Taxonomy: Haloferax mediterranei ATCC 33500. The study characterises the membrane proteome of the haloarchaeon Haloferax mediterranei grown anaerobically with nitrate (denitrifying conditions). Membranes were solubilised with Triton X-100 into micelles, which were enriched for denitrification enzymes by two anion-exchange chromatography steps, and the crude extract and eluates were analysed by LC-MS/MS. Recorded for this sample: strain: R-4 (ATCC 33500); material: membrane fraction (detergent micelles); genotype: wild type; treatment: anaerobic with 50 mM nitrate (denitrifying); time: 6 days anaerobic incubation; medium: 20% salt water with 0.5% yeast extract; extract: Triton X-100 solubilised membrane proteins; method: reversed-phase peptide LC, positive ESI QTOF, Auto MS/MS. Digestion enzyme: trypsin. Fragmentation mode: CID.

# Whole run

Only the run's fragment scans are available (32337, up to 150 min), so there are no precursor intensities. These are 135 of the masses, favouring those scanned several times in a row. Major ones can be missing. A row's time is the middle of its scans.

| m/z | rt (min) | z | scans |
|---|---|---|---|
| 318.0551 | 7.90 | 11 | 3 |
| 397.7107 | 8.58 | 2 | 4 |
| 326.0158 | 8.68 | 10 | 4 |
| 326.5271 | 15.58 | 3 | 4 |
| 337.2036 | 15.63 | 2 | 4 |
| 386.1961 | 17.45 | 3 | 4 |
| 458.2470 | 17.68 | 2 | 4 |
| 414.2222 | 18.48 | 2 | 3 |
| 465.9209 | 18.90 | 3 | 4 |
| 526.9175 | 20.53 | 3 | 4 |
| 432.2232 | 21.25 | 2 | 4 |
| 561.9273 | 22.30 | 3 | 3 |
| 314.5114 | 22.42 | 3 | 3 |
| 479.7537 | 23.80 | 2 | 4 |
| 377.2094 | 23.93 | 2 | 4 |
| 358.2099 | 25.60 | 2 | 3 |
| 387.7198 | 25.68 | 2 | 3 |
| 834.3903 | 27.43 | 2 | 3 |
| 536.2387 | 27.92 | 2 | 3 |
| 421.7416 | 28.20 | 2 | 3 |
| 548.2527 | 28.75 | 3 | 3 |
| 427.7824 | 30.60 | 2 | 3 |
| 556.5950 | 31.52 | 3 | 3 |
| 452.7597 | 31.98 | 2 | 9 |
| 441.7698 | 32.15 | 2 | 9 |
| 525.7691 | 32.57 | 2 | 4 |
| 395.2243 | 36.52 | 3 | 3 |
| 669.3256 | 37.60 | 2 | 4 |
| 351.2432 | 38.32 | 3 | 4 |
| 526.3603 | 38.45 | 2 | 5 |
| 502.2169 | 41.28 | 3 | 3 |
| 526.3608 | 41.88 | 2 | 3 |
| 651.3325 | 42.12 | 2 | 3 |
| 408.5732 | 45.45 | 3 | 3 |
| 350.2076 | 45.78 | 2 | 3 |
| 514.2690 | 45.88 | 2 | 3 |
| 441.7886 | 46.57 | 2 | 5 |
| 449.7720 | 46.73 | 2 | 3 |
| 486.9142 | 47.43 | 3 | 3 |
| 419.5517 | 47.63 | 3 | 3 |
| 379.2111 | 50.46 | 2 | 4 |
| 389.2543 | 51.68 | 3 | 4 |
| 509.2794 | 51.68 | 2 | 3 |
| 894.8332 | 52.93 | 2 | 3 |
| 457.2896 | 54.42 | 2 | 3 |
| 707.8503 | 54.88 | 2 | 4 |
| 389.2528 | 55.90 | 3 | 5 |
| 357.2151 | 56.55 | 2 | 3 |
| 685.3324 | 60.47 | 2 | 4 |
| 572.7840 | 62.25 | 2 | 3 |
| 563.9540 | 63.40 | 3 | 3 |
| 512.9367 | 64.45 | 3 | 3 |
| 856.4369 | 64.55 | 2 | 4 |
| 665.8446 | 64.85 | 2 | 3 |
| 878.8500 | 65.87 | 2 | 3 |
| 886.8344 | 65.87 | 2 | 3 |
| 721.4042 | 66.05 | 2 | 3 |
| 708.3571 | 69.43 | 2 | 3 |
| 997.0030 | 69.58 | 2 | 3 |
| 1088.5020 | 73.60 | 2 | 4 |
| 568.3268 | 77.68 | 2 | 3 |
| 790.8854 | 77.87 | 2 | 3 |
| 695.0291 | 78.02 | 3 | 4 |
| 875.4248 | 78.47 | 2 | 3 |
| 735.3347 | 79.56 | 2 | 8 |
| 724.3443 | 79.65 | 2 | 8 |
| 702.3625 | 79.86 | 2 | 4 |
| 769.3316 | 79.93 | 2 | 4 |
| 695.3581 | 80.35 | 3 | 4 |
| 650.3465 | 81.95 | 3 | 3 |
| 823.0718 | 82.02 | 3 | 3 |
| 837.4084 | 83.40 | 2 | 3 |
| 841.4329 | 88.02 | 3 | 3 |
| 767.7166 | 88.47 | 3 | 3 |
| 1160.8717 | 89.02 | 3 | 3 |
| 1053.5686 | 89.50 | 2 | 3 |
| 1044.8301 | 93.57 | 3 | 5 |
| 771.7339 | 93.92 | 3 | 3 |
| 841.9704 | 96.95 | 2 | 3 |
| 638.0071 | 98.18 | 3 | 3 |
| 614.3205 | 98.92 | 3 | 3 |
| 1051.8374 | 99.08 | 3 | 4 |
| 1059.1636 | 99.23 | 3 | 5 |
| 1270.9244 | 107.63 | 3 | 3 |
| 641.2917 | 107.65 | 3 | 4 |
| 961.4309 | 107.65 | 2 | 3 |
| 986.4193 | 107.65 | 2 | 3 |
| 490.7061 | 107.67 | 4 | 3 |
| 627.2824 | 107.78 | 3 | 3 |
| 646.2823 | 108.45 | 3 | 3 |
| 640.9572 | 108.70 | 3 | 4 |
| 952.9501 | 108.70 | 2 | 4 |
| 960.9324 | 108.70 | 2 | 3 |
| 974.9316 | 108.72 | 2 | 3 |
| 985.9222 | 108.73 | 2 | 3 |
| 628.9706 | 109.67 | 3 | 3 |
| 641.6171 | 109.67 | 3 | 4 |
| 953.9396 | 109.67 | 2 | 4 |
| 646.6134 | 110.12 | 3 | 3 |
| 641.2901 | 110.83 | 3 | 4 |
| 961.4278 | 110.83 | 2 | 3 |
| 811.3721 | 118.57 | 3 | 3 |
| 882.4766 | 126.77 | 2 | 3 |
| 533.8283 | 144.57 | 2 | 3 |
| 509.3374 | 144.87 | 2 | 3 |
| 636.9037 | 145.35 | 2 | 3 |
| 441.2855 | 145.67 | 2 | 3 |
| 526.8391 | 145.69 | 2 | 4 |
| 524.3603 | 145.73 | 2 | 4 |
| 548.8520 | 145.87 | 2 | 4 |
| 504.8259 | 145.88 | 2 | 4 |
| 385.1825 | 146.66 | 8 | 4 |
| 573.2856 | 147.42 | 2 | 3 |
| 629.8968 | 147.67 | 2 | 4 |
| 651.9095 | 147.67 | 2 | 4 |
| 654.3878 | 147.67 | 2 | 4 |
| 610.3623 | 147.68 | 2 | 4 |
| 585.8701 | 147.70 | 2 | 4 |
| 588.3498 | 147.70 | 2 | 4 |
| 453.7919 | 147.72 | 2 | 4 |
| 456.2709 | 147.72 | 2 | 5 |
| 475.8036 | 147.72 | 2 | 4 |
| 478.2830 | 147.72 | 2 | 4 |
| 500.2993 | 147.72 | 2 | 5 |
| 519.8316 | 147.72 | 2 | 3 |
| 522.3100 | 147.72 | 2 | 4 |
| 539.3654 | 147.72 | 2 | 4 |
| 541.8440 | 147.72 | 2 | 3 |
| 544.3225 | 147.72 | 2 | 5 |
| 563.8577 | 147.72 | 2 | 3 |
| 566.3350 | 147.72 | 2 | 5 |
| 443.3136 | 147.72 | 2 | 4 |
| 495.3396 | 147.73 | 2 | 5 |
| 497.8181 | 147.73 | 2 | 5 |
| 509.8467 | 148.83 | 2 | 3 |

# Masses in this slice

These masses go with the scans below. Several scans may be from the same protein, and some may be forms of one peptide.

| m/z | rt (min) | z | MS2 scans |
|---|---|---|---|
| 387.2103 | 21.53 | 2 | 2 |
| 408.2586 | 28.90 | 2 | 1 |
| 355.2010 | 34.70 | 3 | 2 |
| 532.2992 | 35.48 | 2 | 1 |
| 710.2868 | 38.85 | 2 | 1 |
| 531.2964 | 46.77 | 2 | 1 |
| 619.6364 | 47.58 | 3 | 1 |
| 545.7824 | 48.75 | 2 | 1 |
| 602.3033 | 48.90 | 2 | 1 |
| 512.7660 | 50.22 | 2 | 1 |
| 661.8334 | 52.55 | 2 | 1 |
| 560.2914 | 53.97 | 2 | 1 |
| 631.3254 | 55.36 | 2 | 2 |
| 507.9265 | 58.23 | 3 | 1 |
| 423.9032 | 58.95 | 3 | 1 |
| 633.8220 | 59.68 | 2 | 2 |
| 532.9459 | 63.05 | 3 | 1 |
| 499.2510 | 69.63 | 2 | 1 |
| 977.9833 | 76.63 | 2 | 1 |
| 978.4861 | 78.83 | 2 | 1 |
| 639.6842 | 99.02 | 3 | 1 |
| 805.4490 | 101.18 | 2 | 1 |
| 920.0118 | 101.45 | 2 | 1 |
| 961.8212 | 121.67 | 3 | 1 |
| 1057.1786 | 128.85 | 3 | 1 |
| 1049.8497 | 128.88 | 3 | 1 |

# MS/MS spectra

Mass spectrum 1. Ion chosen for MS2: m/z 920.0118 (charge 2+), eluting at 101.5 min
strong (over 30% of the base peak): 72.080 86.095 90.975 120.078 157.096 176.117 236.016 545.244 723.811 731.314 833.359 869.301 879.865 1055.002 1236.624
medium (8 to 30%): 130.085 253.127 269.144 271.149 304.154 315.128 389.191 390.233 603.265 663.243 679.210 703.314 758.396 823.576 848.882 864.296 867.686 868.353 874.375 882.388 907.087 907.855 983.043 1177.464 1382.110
Identified fragments: none made
Peptide call: no confident match

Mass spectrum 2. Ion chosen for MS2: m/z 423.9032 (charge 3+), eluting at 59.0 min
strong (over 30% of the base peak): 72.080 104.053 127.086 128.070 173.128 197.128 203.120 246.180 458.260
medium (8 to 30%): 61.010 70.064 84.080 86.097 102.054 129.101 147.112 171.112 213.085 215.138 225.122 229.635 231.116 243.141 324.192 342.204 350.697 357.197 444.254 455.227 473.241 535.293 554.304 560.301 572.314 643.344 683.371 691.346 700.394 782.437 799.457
Identified fragments: 70.064 (Imm-P); 72.080 (Imm-V); 86.097 (Imm-L/I); 102.054 (Imm-E); 173.128 (a2); 357.197 (y9^3+); 535.293 (y9^2+)
Peptide call: TVPTFHLAVER
Chance of being right: 60%

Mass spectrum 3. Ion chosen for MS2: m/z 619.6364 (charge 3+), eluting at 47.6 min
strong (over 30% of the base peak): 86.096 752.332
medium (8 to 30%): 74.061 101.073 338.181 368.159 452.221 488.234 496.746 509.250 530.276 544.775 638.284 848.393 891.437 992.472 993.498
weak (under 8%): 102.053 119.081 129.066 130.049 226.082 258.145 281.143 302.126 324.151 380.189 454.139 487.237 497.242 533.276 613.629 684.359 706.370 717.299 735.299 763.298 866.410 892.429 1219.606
Identified fragments: 74.061 (Imm-T); 86.096 (Imm-L/I); 338.181 (y2); 368.159 (y6-17^2+); 380.189 (b8-17^2+); 452.221 (y3); 487.237 (b5-18); 488.234 (b5-17); 496.746 (b10^2+); 509.250 (y4); 544.775 (b11-17^2+); 613.629 (precursor-18^3+); 638.284 (y5); 735.299 (y6-17); 752.332 (y6); 848.393 (y7-17); 891.437 (b9); 992.472 (b10); 1219.606 (b12)
Peptide call: AAHPQSLADTLNEGNYR
Chance of being right: 90%

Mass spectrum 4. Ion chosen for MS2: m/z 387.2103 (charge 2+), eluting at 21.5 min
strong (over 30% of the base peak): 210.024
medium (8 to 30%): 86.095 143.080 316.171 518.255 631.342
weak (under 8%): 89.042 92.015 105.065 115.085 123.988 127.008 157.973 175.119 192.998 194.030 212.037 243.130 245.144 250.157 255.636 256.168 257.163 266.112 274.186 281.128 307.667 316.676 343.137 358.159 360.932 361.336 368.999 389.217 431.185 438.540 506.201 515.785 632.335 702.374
Identified fragments: 86.095 (Imm-L/I); 115.085 (a2); 143.080 (b2); 175.119 (y1); 256.168 (b3); 257.163 (y2-17); 274.186 (y2); 316.171 (y5^2+); 358.159 (internal IED); 389.217 (y3); 518.255 (y4); 631.342 (y5); 702.374 (y6)
Peptide call: AAIEDVR
Chance of being right: 95%

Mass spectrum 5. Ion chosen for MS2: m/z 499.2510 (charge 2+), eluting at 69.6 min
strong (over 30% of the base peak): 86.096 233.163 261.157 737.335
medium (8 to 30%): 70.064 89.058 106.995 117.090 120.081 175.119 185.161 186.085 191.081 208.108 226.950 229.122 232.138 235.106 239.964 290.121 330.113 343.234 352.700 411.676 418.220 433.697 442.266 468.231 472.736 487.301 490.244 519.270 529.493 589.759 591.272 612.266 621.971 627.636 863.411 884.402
Identified fragments: 86.096 (Imm-L/I); 120.081 (Imm-F); 175.119 (y1); 233.163 (a2); 235.106 (internal FS); 261.157 (b2); 418.220 (y3); 433.697 (y7-18^2+); 490.244 (precursor-18^2+); 519.270 (y4); 737.335 (y6); 884.402 (y7)
Peptide call: LFSMTGWR
Chance of being right: 99%

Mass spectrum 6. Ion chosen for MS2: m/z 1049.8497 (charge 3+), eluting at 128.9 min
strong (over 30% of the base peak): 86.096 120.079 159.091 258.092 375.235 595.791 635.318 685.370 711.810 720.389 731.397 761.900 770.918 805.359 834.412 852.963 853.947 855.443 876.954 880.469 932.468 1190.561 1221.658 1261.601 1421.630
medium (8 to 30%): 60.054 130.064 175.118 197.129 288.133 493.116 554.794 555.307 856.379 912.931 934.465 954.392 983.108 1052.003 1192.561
Identified fragments: 86.096 (Imm-L/I); 120.079 (Imm-F); 159.091 (Imm-W); 175.118 (y1); 197.129 (b2); 258.092 (internal PC[Carbamidomethyl]); 288.133 (internal TW); 375.235 (y3); 595.791 (y10^2+); 635.318 (y5); 834.412 (y7); 880.469 (b9); 1190.561 (y10); 1221.658 (b12); 1261.601 (y11); 1421.630 (y12)
Peptide call: VPVEGTPTVLDLFATWC[Carbamidomethyl]APC[Carbamidomethyl]VAQMESLR
Chance of being right: 90%

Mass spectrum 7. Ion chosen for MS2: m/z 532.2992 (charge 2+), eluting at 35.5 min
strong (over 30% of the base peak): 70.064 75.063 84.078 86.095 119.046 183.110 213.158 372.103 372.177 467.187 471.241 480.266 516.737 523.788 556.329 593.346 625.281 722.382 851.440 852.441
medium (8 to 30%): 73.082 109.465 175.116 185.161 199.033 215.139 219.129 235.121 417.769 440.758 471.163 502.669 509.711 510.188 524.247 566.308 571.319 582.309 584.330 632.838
Identified fragments: 70.064 (Imm-P); 86.095 (Imm-L/I); 175.116 (y1); 185.161 (a2); 213.158 (b2); 471.241 (b4); 480.266 (y4); 523.788 (precursor-17^2+); 556.329 (a5); 566.308 (b5-18); 584.330 (b5); 593.346 (y5); 722.382 (y6); 851.440 (y7)
Peptide call: VLEEIPHAR
Chance of being right: 99%

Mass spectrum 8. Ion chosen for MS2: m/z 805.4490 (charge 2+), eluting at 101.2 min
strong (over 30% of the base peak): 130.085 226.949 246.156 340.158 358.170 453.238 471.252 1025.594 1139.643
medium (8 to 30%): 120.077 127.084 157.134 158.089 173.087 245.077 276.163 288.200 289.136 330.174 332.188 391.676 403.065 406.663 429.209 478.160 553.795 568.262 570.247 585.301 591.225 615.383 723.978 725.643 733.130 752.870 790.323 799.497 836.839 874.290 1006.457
Identified fragments: none made
Peptide call: unidentified

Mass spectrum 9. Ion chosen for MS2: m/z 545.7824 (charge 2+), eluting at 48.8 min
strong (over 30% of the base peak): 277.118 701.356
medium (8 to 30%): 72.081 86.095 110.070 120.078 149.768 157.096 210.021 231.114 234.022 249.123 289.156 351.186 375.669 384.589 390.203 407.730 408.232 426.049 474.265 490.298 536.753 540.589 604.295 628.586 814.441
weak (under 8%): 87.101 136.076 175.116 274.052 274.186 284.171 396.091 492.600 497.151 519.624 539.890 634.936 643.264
Identified fragments: 72.081 (Imm-V); 86.095 (Imm-L/I); 120.078 (Imm-F); 175.116 (y1); 249.123 (a2); 274.186 (y2); 277.118 (b2); 351.186 (y6^2+); 390.203 (b3); 407.730 (y7^2+); 604.295 (y5); 701.356 (y6); 814.441 (y7)
Peptide call: FEIPSQDVR
Chance of being right: 99%

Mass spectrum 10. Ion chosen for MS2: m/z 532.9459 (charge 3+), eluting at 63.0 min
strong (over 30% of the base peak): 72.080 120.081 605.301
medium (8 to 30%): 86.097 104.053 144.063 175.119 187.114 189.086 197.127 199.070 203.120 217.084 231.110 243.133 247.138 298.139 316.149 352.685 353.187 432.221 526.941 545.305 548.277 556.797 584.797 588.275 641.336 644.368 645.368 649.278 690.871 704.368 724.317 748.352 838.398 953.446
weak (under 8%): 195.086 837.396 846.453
Identified fragments: 72.080 (Imm-V); 86.097 (Imm-L/I); 104.053 (Imm-M); 175.119 (y1); 189.086 (a2); 195.086 (internal GH); 199.070 (b2-18); 217.084 (b2); 298.139 (b3-18); 316.149 (b3); 432.221 (y3); 526.941 (precursor-18^3+); 545.305 (y4); 584.797 (y11^2+); 605.301 (b6-18); 641.336 (y12^2+); 644.368 (y5); 690.871 (y13^2+); 846.453 (y7); 953.446 (b10)
Peptide call: DTVIGHGAAMVLQER
Chance of being right: 99%

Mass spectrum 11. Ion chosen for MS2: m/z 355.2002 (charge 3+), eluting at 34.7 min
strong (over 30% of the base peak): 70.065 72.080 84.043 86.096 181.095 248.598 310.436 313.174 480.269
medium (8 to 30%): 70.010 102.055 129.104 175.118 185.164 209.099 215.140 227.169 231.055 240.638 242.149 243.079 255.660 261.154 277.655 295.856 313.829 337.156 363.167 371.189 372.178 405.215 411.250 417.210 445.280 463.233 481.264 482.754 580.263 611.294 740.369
Identified fragments: 70.065 (Imm-P); 72.080 (Imm-V); 84.043 (Imm-E-18); 86.096 (Imm-L/I); 102.055 (Imm-E); 175.118 (y1); 185.164 (a2); 240.638 (y4^2+); 372.178 (internal LEE); 417.210 (y7-18^2+); 463.233 (y4-17); 480.269 (y4)
Peptide call: VLEEIPHAR
Chance of being right: 40%
Other contenders: TPFERRTR as its M+1 isotope [5%]
More than one peptide fits the precursor and some of the fragments.

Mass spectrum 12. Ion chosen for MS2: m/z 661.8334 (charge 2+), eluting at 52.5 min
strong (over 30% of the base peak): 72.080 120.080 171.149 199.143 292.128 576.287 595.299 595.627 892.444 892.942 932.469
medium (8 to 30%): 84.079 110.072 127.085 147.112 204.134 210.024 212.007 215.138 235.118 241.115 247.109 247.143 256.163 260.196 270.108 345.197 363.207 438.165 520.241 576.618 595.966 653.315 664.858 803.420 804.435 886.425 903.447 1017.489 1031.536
Identified fragments: 72.080 (Imm-V); 120.080 (Imm-F); 147.112 (y1); 260.196 (y2); 292.128 (b3); 345.197 (y6^2+); 520.241 (b5); 653.315 (precursor-17^2+); 803.420 (y7); 932.469 (y8); 1031.536 (y9)
Peptide call: SGFVENAEQTLK
Chance of being right: 99%

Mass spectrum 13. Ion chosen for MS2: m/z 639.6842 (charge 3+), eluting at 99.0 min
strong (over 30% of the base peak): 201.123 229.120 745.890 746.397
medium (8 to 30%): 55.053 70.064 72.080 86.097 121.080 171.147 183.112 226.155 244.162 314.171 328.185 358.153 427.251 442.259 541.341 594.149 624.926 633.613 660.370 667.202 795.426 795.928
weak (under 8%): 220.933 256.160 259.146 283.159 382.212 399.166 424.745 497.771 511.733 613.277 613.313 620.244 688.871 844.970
Identified fragments: 70.064 (Imm-P); 72.080 (Imm-V); 86.097 (Imm-L/I); 201.123 (a2); 226.155 (y2-18); 229.120 (b2); 244.162 (y2); 314.171 (internal VVD); 328.185 (b3); 424.745 (y8^2+); 427.251 (b4); 442.259 (y4); 541.341 (y5); 660.370 (y6-18); 745.890 (y14^2+); 746.397 (y14^2+ M+1); 795.426 (y15^2+); 795.928 (y15^2+ M+1); 844.970 (y16^2+)
Peptide call: DLVVDGLEDIGLHVPTPK
Chance of being right: 90%

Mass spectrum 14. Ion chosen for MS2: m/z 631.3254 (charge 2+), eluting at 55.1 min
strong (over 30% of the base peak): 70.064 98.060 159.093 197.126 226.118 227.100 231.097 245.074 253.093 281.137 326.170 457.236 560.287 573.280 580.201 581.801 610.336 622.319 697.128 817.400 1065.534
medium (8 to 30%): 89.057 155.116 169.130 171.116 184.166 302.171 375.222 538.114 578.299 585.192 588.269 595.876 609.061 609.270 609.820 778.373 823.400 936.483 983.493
Identified fragments: 70.064 (Imm-P); 169.130 (a2); 197.126 (b2); 326.170 (b3); 457.236 (internal LGDK[Carbamyl]); 573.280 (y10-17^2+); 581.801 (y10^2+); 622.319 (precursor-18^2+); 823.400 (y7); 936.483 (y8); 983.493 (b9-17); 1065.534 (y9)
Peptide call: VPELGDK[Carbamyl]FASR
Chance of being right: 35%

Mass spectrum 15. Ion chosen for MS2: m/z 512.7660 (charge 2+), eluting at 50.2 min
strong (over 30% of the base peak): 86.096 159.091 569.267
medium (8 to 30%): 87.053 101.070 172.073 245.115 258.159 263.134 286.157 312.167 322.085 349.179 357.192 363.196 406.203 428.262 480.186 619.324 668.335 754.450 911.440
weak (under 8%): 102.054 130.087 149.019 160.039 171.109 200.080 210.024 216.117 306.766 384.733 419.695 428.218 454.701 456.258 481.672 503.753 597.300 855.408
Identified fragments: 86.096 (Imm-L/I); 159.091 (Imm-W); 258.159 (internal WV-28); 286.157 (internal WV); 349.179 (y3); 357.192 (b3); 406.203 (y4); 428.262 (a4); 456.258 (b4); 503.753 (precursor-18^2+); 569.267 (y5); 619.324 (b5); 668.335 (y6); 911.440 (y8)
Peptide call: LGWVYGSSR
Chance of being right: 99%

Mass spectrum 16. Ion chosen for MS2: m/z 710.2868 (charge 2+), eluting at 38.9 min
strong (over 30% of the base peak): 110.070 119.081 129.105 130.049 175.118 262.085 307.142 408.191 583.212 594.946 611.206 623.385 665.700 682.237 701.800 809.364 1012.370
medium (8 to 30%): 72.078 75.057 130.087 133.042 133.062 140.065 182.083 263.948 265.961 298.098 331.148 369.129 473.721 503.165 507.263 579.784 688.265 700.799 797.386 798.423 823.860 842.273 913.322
Identified fragments: none made
Peptide call: not identified

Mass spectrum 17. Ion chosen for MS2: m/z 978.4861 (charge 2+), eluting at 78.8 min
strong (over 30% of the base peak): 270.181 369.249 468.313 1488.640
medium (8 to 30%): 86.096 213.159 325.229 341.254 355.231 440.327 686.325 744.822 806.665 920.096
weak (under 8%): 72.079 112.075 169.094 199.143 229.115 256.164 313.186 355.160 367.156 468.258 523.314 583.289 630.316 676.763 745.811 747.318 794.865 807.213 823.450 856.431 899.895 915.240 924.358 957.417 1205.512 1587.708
Identified fragments: 72.079 (Imm-V); 86.096 (Imm-L/I); 199.143 (internal VV); 213.159 (internal VI); 270.181 (b3); 341.254 (a4); 355.160 (internal PGEA); 369.249 (b4); 468.313 (b5); 686.325 (y6); 744.822 (y14^2+); 1205.512 (y11); 1488.640 (y14); 1587.708 (y15)
Peptide call: GVIVVPGEAFGEN[Deamidated]GYGYAR
Chance of being right: 60%

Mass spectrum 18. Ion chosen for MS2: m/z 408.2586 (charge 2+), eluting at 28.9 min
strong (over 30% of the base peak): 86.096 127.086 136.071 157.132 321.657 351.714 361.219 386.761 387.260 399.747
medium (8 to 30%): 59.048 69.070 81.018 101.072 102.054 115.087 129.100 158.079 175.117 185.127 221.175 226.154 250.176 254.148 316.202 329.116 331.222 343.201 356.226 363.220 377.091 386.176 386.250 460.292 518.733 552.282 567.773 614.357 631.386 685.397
Identified fragments: 86.096 (Imm-L/I); 157.132 (a2); 175.117 (y1); 185.127 (b2); 316.202 (y5^2+); 343.201 (y6-17^2+); 351.714 (y6^2+); 356.226 (b3); 361.219 (y3); 399.747 (precursor-17^2+); 460.292 (y4); 614.357 (y5-17); 631.386 (y5); 685.397 (y6-17)
Peptide call: LAK[Carbamyl]VSVR
Chance of being right: 90%

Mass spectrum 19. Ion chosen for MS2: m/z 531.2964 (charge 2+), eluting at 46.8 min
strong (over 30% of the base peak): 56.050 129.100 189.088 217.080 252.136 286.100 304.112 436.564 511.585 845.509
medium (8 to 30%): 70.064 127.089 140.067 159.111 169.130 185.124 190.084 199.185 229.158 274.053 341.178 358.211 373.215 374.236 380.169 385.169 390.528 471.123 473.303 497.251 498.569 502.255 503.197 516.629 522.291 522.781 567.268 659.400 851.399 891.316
Identified fragments: 129.100 (y1-18); 189.088 (a2); 217.080 (b2); 286.100 (b3-18); 304.112 (b3); 374.236 (y3); 385.169 (b4-18); 473.303 (y4); 502.255 (b5); 522.291 (precursor-18^2+); 522.781 (precursor-17^2+); 659.400 (y6); 845.509 (y8)
Peptide call: SESVVSVLNK
Chance of being right: 99%

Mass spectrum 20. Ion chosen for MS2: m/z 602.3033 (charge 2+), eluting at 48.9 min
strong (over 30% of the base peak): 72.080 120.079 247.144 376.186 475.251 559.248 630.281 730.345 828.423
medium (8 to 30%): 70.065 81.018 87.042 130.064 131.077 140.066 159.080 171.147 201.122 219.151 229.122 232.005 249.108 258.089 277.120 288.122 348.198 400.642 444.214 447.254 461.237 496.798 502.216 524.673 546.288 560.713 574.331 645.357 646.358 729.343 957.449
Identified fragments: 70.065 (Imm-P); 72.080 (Imm-V); 120.079 (Imm-F); 219.151 (a2); 247.144 (b2); 348.198 (a3); 376.186 (b3); 475.251 (b4); 502.216 (y4); 559.248 (y5); 574.331 (b5); 630.281 (y6); 645.357 (b6); 729.343 (y7); 828.423 (y8); 957.449 (y9)
Peptide call: VFEVVAGPDDR
Chance of being right: 99%

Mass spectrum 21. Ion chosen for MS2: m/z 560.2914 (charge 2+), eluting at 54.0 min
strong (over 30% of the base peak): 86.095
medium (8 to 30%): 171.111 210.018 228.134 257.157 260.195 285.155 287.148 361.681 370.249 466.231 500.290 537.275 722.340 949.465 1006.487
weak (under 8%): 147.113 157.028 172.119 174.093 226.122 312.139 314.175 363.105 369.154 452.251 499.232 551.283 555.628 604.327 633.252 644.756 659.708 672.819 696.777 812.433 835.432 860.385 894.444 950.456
Identified fragments: 86.095 (Imm-L/I); 147.113 (y1); 171.111 (b2); 228.134 (b3); 260.195 (y2); 285.155 (b4); 466.231 (y9-18^2+); 551.283 (precursor-18^2+); 722.340 (y6); 835.432 (y7); 860.385 (b9); 949.465 (y9); 1006.487 (y10)
Peptide call: LGGGLTMDDIK
Chance of being right: 99%

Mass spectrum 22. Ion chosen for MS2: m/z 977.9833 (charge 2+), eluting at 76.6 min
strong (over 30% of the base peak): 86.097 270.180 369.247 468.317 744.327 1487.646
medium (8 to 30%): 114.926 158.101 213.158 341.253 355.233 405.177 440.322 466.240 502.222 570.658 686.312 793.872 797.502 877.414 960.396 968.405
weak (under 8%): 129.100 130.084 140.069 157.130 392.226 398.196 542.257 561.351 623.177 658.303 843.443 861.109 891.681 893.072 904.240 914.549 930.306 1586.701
Identified fragments: 86.097 (Imm-L/I); 129.100 (a2); 213.158 (internal VI); 270.180 (b3); 341.253 (a4); 369.247 (b4); 405.177 (internal GEAF); 440.322 (a5); 466.240 (y4); 468.317 (b5); 686.312 (y6); 744.327 (y14^2+); 793.872 (y15^2+); 968.405 (y9-18); 1487.646 (y14); 1586.701 (y15)
Peptide call: GVIVVPGEAFGENGYGYAR
Chance of being right: 90%

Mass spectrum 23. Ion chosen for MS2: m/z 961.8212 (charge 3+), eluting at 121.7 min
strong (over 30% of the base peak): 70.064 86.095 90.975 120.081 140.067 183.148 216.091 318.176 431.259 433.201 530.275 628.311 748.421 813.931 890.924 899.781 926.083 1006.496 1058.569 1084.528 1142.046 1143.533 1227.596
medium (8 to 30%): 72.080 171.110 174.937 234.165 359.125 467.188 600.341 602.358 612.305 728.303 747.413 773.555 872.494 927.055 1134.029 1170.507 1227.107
Identified fragments: 70.064 (Imm-P); 72.080 (Imm-V); 86.095 (Imm-L/I); 120.081 (Imm-F); 171.110 (b2); 318.176 (b3); 431.259 (b4); 600.341 (y5); 747.413 (y6); 872.494 (b9); 1006.496 (y17^2+); 1058.569 (y9); 1084.528 (y19^2+); 1142.046 (y20^2+); 1227.107 (y22^2+)
Peptide call: VAFLGIDGVPYSLIDENPDVFPNLTR + a sodium ion in place of a proton (+21.982 Da) (site open)
Chance of being right: 40%

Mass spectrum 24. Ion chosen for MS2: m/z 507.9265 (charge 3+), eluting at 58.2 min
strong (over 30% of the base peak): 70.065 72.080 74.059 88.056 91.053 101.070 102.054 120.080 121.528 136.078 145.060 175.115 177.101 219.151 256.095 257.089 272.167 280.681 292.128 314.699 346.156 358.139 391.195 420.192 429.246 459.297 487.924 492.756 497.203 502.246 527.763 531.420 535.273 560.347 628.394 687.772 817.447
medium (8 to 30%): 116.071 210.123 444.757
Identified fragments: 72.080 (Imm-V); 74.059 (Imm-T); 101.070 (Imm-Q); 102.054 (Imm-E); 120.080 (Imm-F); 145.060 (b2); 175.115 (y1); 272.167 (y4-17^2+); 280.681 (y4^2+); 292.128 (b3); 391.195 (b4); 459.297 (y3); 492.756 (y8-18^2+); 502.246 (precursor-17^3+); 560.347 (y4); 817.447 (y6)
Peptide call: SGFVENAEQTLK[Carbamyl]R
Chance of being right: 90%

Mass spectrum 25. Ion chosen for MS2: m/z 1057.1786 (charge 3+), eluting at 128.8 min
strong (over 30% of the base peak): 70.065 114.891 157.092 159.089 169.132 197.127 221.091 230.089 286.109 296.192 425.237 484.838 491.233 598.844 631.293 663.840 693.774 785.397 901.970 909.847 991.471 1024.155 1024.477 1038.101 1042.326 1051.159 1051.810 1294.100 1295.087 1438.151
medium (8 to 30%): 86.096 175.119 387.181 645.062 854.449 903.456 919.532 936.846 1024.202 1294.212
Identified fragments: none made
Peptide call: not identified

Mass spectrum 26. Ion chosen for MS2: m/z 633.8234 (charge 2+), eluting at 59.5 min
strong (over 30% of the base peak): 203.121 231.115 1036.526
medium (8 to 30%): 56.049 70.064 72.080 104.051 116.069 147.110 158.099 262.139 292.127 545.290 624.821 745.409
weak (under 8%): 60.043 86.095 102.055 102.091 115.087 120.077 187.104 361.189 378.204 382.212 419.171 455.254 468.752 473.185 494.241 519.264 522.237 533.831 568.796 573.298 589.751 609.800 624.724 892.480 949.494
Identified fragments: 60.043 (Imm-S); 70.064 (Imm-P); 72.080 (Imm-V); 86.095 (Imm-L/I); 104.051 (Imm-M); 147.110 (y1); 203.121 (a2); 231.115 (b2); 262.139 (y2); 292.127 (internal SGF); 494.241 (a5); 522.237 (b5); 545.290 (y5); 624.821 (precursor-18^2+); 745.409 (y7); 892.480 (y8); 949.494 (y9); 1036.526 (y10)
Peptide call: MVSGFLSPSVDK
Chance of being right: 99%

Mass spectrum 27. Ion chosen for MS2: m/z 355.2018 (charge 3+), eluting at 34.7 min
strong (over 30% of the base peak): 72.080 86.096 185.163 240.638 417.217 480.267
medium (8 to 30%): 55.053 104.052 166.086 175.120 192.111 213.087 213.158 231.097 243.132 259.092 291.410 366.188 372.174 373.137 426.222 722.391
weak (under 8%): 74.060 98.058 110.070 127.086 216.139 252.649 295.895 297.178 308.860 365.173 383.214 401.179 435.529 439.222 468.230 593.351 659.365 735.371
The same neutral mass as scan 7, at another charge. The peaks in common include that scan's b2, y1, y4, y5 and y6.
Identified fragments: 72.080 (Imm-V); 86.096 (Imm-L/I); 110.070 (Imm-H); 175.120 (y1); 185.163 (a2); 192.111 (y3^2+); 213.158 (b2); 231.097 (internal EE-28); 240.638 (y4^2+); 243.132 (internal LE); 259.092 (internal EE); 297.178 (y5^2+); 366.188 (y3-17); 372.174 (internal LEE); 383.214 (y3); 417.217 (y7-18^2+); 426.222 (y7^2+); 480.267 (y4); 593.351 (y5); 722.391 (y6)
Peptide call: VLEEIPHAR
Chance of being right: 99%

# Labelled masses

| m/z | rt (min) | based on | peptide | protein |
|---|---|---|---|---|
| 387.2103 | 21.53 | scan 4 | AAIEDVR | trxA |
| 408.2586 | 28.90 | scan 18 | LAK[Carbamyl]VSVR | rpoB' |
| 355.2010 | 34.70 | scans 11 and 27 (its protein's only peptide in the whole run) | VLEEIPHAR | nusG (rests on one peptide) |
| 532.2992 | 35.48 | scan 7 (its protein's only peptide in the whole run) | VLEEIPHAR | nusG (rests on one peptide) |
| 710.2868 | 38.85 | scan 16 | unassigned | - |
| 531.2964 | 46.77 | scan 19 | SESVVSVLNK | Uncharacterized protein (I3R4L2) |
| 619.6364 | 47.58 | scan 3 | AAHPQSLADTLNEGNYR | Nucleotide pyrophosphatase (I3R6G6) |
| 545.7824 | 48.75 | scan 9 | FEIPSQDVR | rpoB' |
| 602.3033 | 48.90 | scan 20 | VFEVVAGPDDR | Uncharacterized protein (I3R4L2) |
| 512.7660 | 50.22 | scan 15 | LGWVYGSSR | avtA |
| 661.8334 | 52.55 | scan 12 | SGFVENAEQTLK | Nucleotide pyrophosphatase (I3R6G6) |
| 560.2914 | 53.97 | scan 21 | LGGGLTMDDIK | trxA |
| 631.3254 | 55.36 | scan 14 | VPELGDK[Carbamyl]FASR (only a guess) | rpoB', if the peptide is right |
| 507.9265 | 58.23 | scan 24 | SGFVENAEQTLK[Carbamyl]R | Nucleotide pyrophosphatase (I3R6G6) |
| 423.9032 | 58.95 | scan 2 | TVPTFHLAVER (uncertain) | Uncharacterized protein (I3R4L2), if the peptide is right |
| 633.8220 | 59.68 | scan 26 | MVSGFLSPSVDK | Nucleotide pyrophosphatase (I3R6G6) |
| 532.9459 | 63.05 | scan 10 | DTVIGHGAAMVLQER | rpoB' |
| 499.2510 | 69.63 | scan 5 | LFSMTGWR | avtA |
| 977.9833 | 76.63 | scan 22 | GVIVVPGEAFGENGYGYAR | avtA |
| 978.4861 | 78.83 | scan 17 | GVIVVPGEAFGEN[Deamidated]GYGYAR (uncertain) | avtA, if the peptide is right |
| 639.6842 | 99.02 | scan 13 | DLVVDGLEDIGLHVPTPK | avtA |
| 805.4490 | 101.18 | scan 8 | unassigned | - |
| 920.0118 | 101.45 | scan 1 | unassigned | - |
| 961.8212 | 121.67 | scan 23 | VAFLGIDGVPYSLIDENPDVFPNLTR with a sodium ion in place of a proton (+21.982 Da); the site is not settled (only a guess) | Nucleotide pyrophosphatase (I3R6G6), if the peptide is right |
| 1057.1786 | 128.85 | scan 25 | unassigned | - |
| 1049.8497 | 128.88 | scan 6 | VPVEGTPTVLDLFATWC[Carbamidomethyl]APC[Carbamidomethyl]VAQMESLR | trxA |

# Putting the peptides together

- Scans 3, 12, 24 and 26: 4 peptides of Nucleotide pyrophosphatase (HFX_2137, I3R6G6). These scans cover residues 132-160 and 174-186 of its 448 residues. Scan 23 may belong here too.
- Scans 4, 6 and 21: 3 peptides of Thioredoxin (trxA, I3R404). These scans cover residues 73-100, 120-130 and 186-192 of its 192 residues.
- Scans 5, 13, 15 and 22: 4 peptides of Aminotransferase (avtA, I3R555). These scans cover residues 229-245, 292-309 and 330-348 of its 373 residues. Scan 17 may belong here too.
- Scans 9, 10 and 18: 3 peptides of DNA-directed RNA polymerase subunit beta (rpoB', I3R1G1). These scans cover residues 261-269, 351-357 and 524-538 of its 609 residues. Scan 14 may belong here too.
- Scans 19 and 20: 2 peptides of Uncharacterized protein (HFX_1464, I3R4L2). These scans cover residues 95-115 of its 166 residues. Scan 2 may belong here too.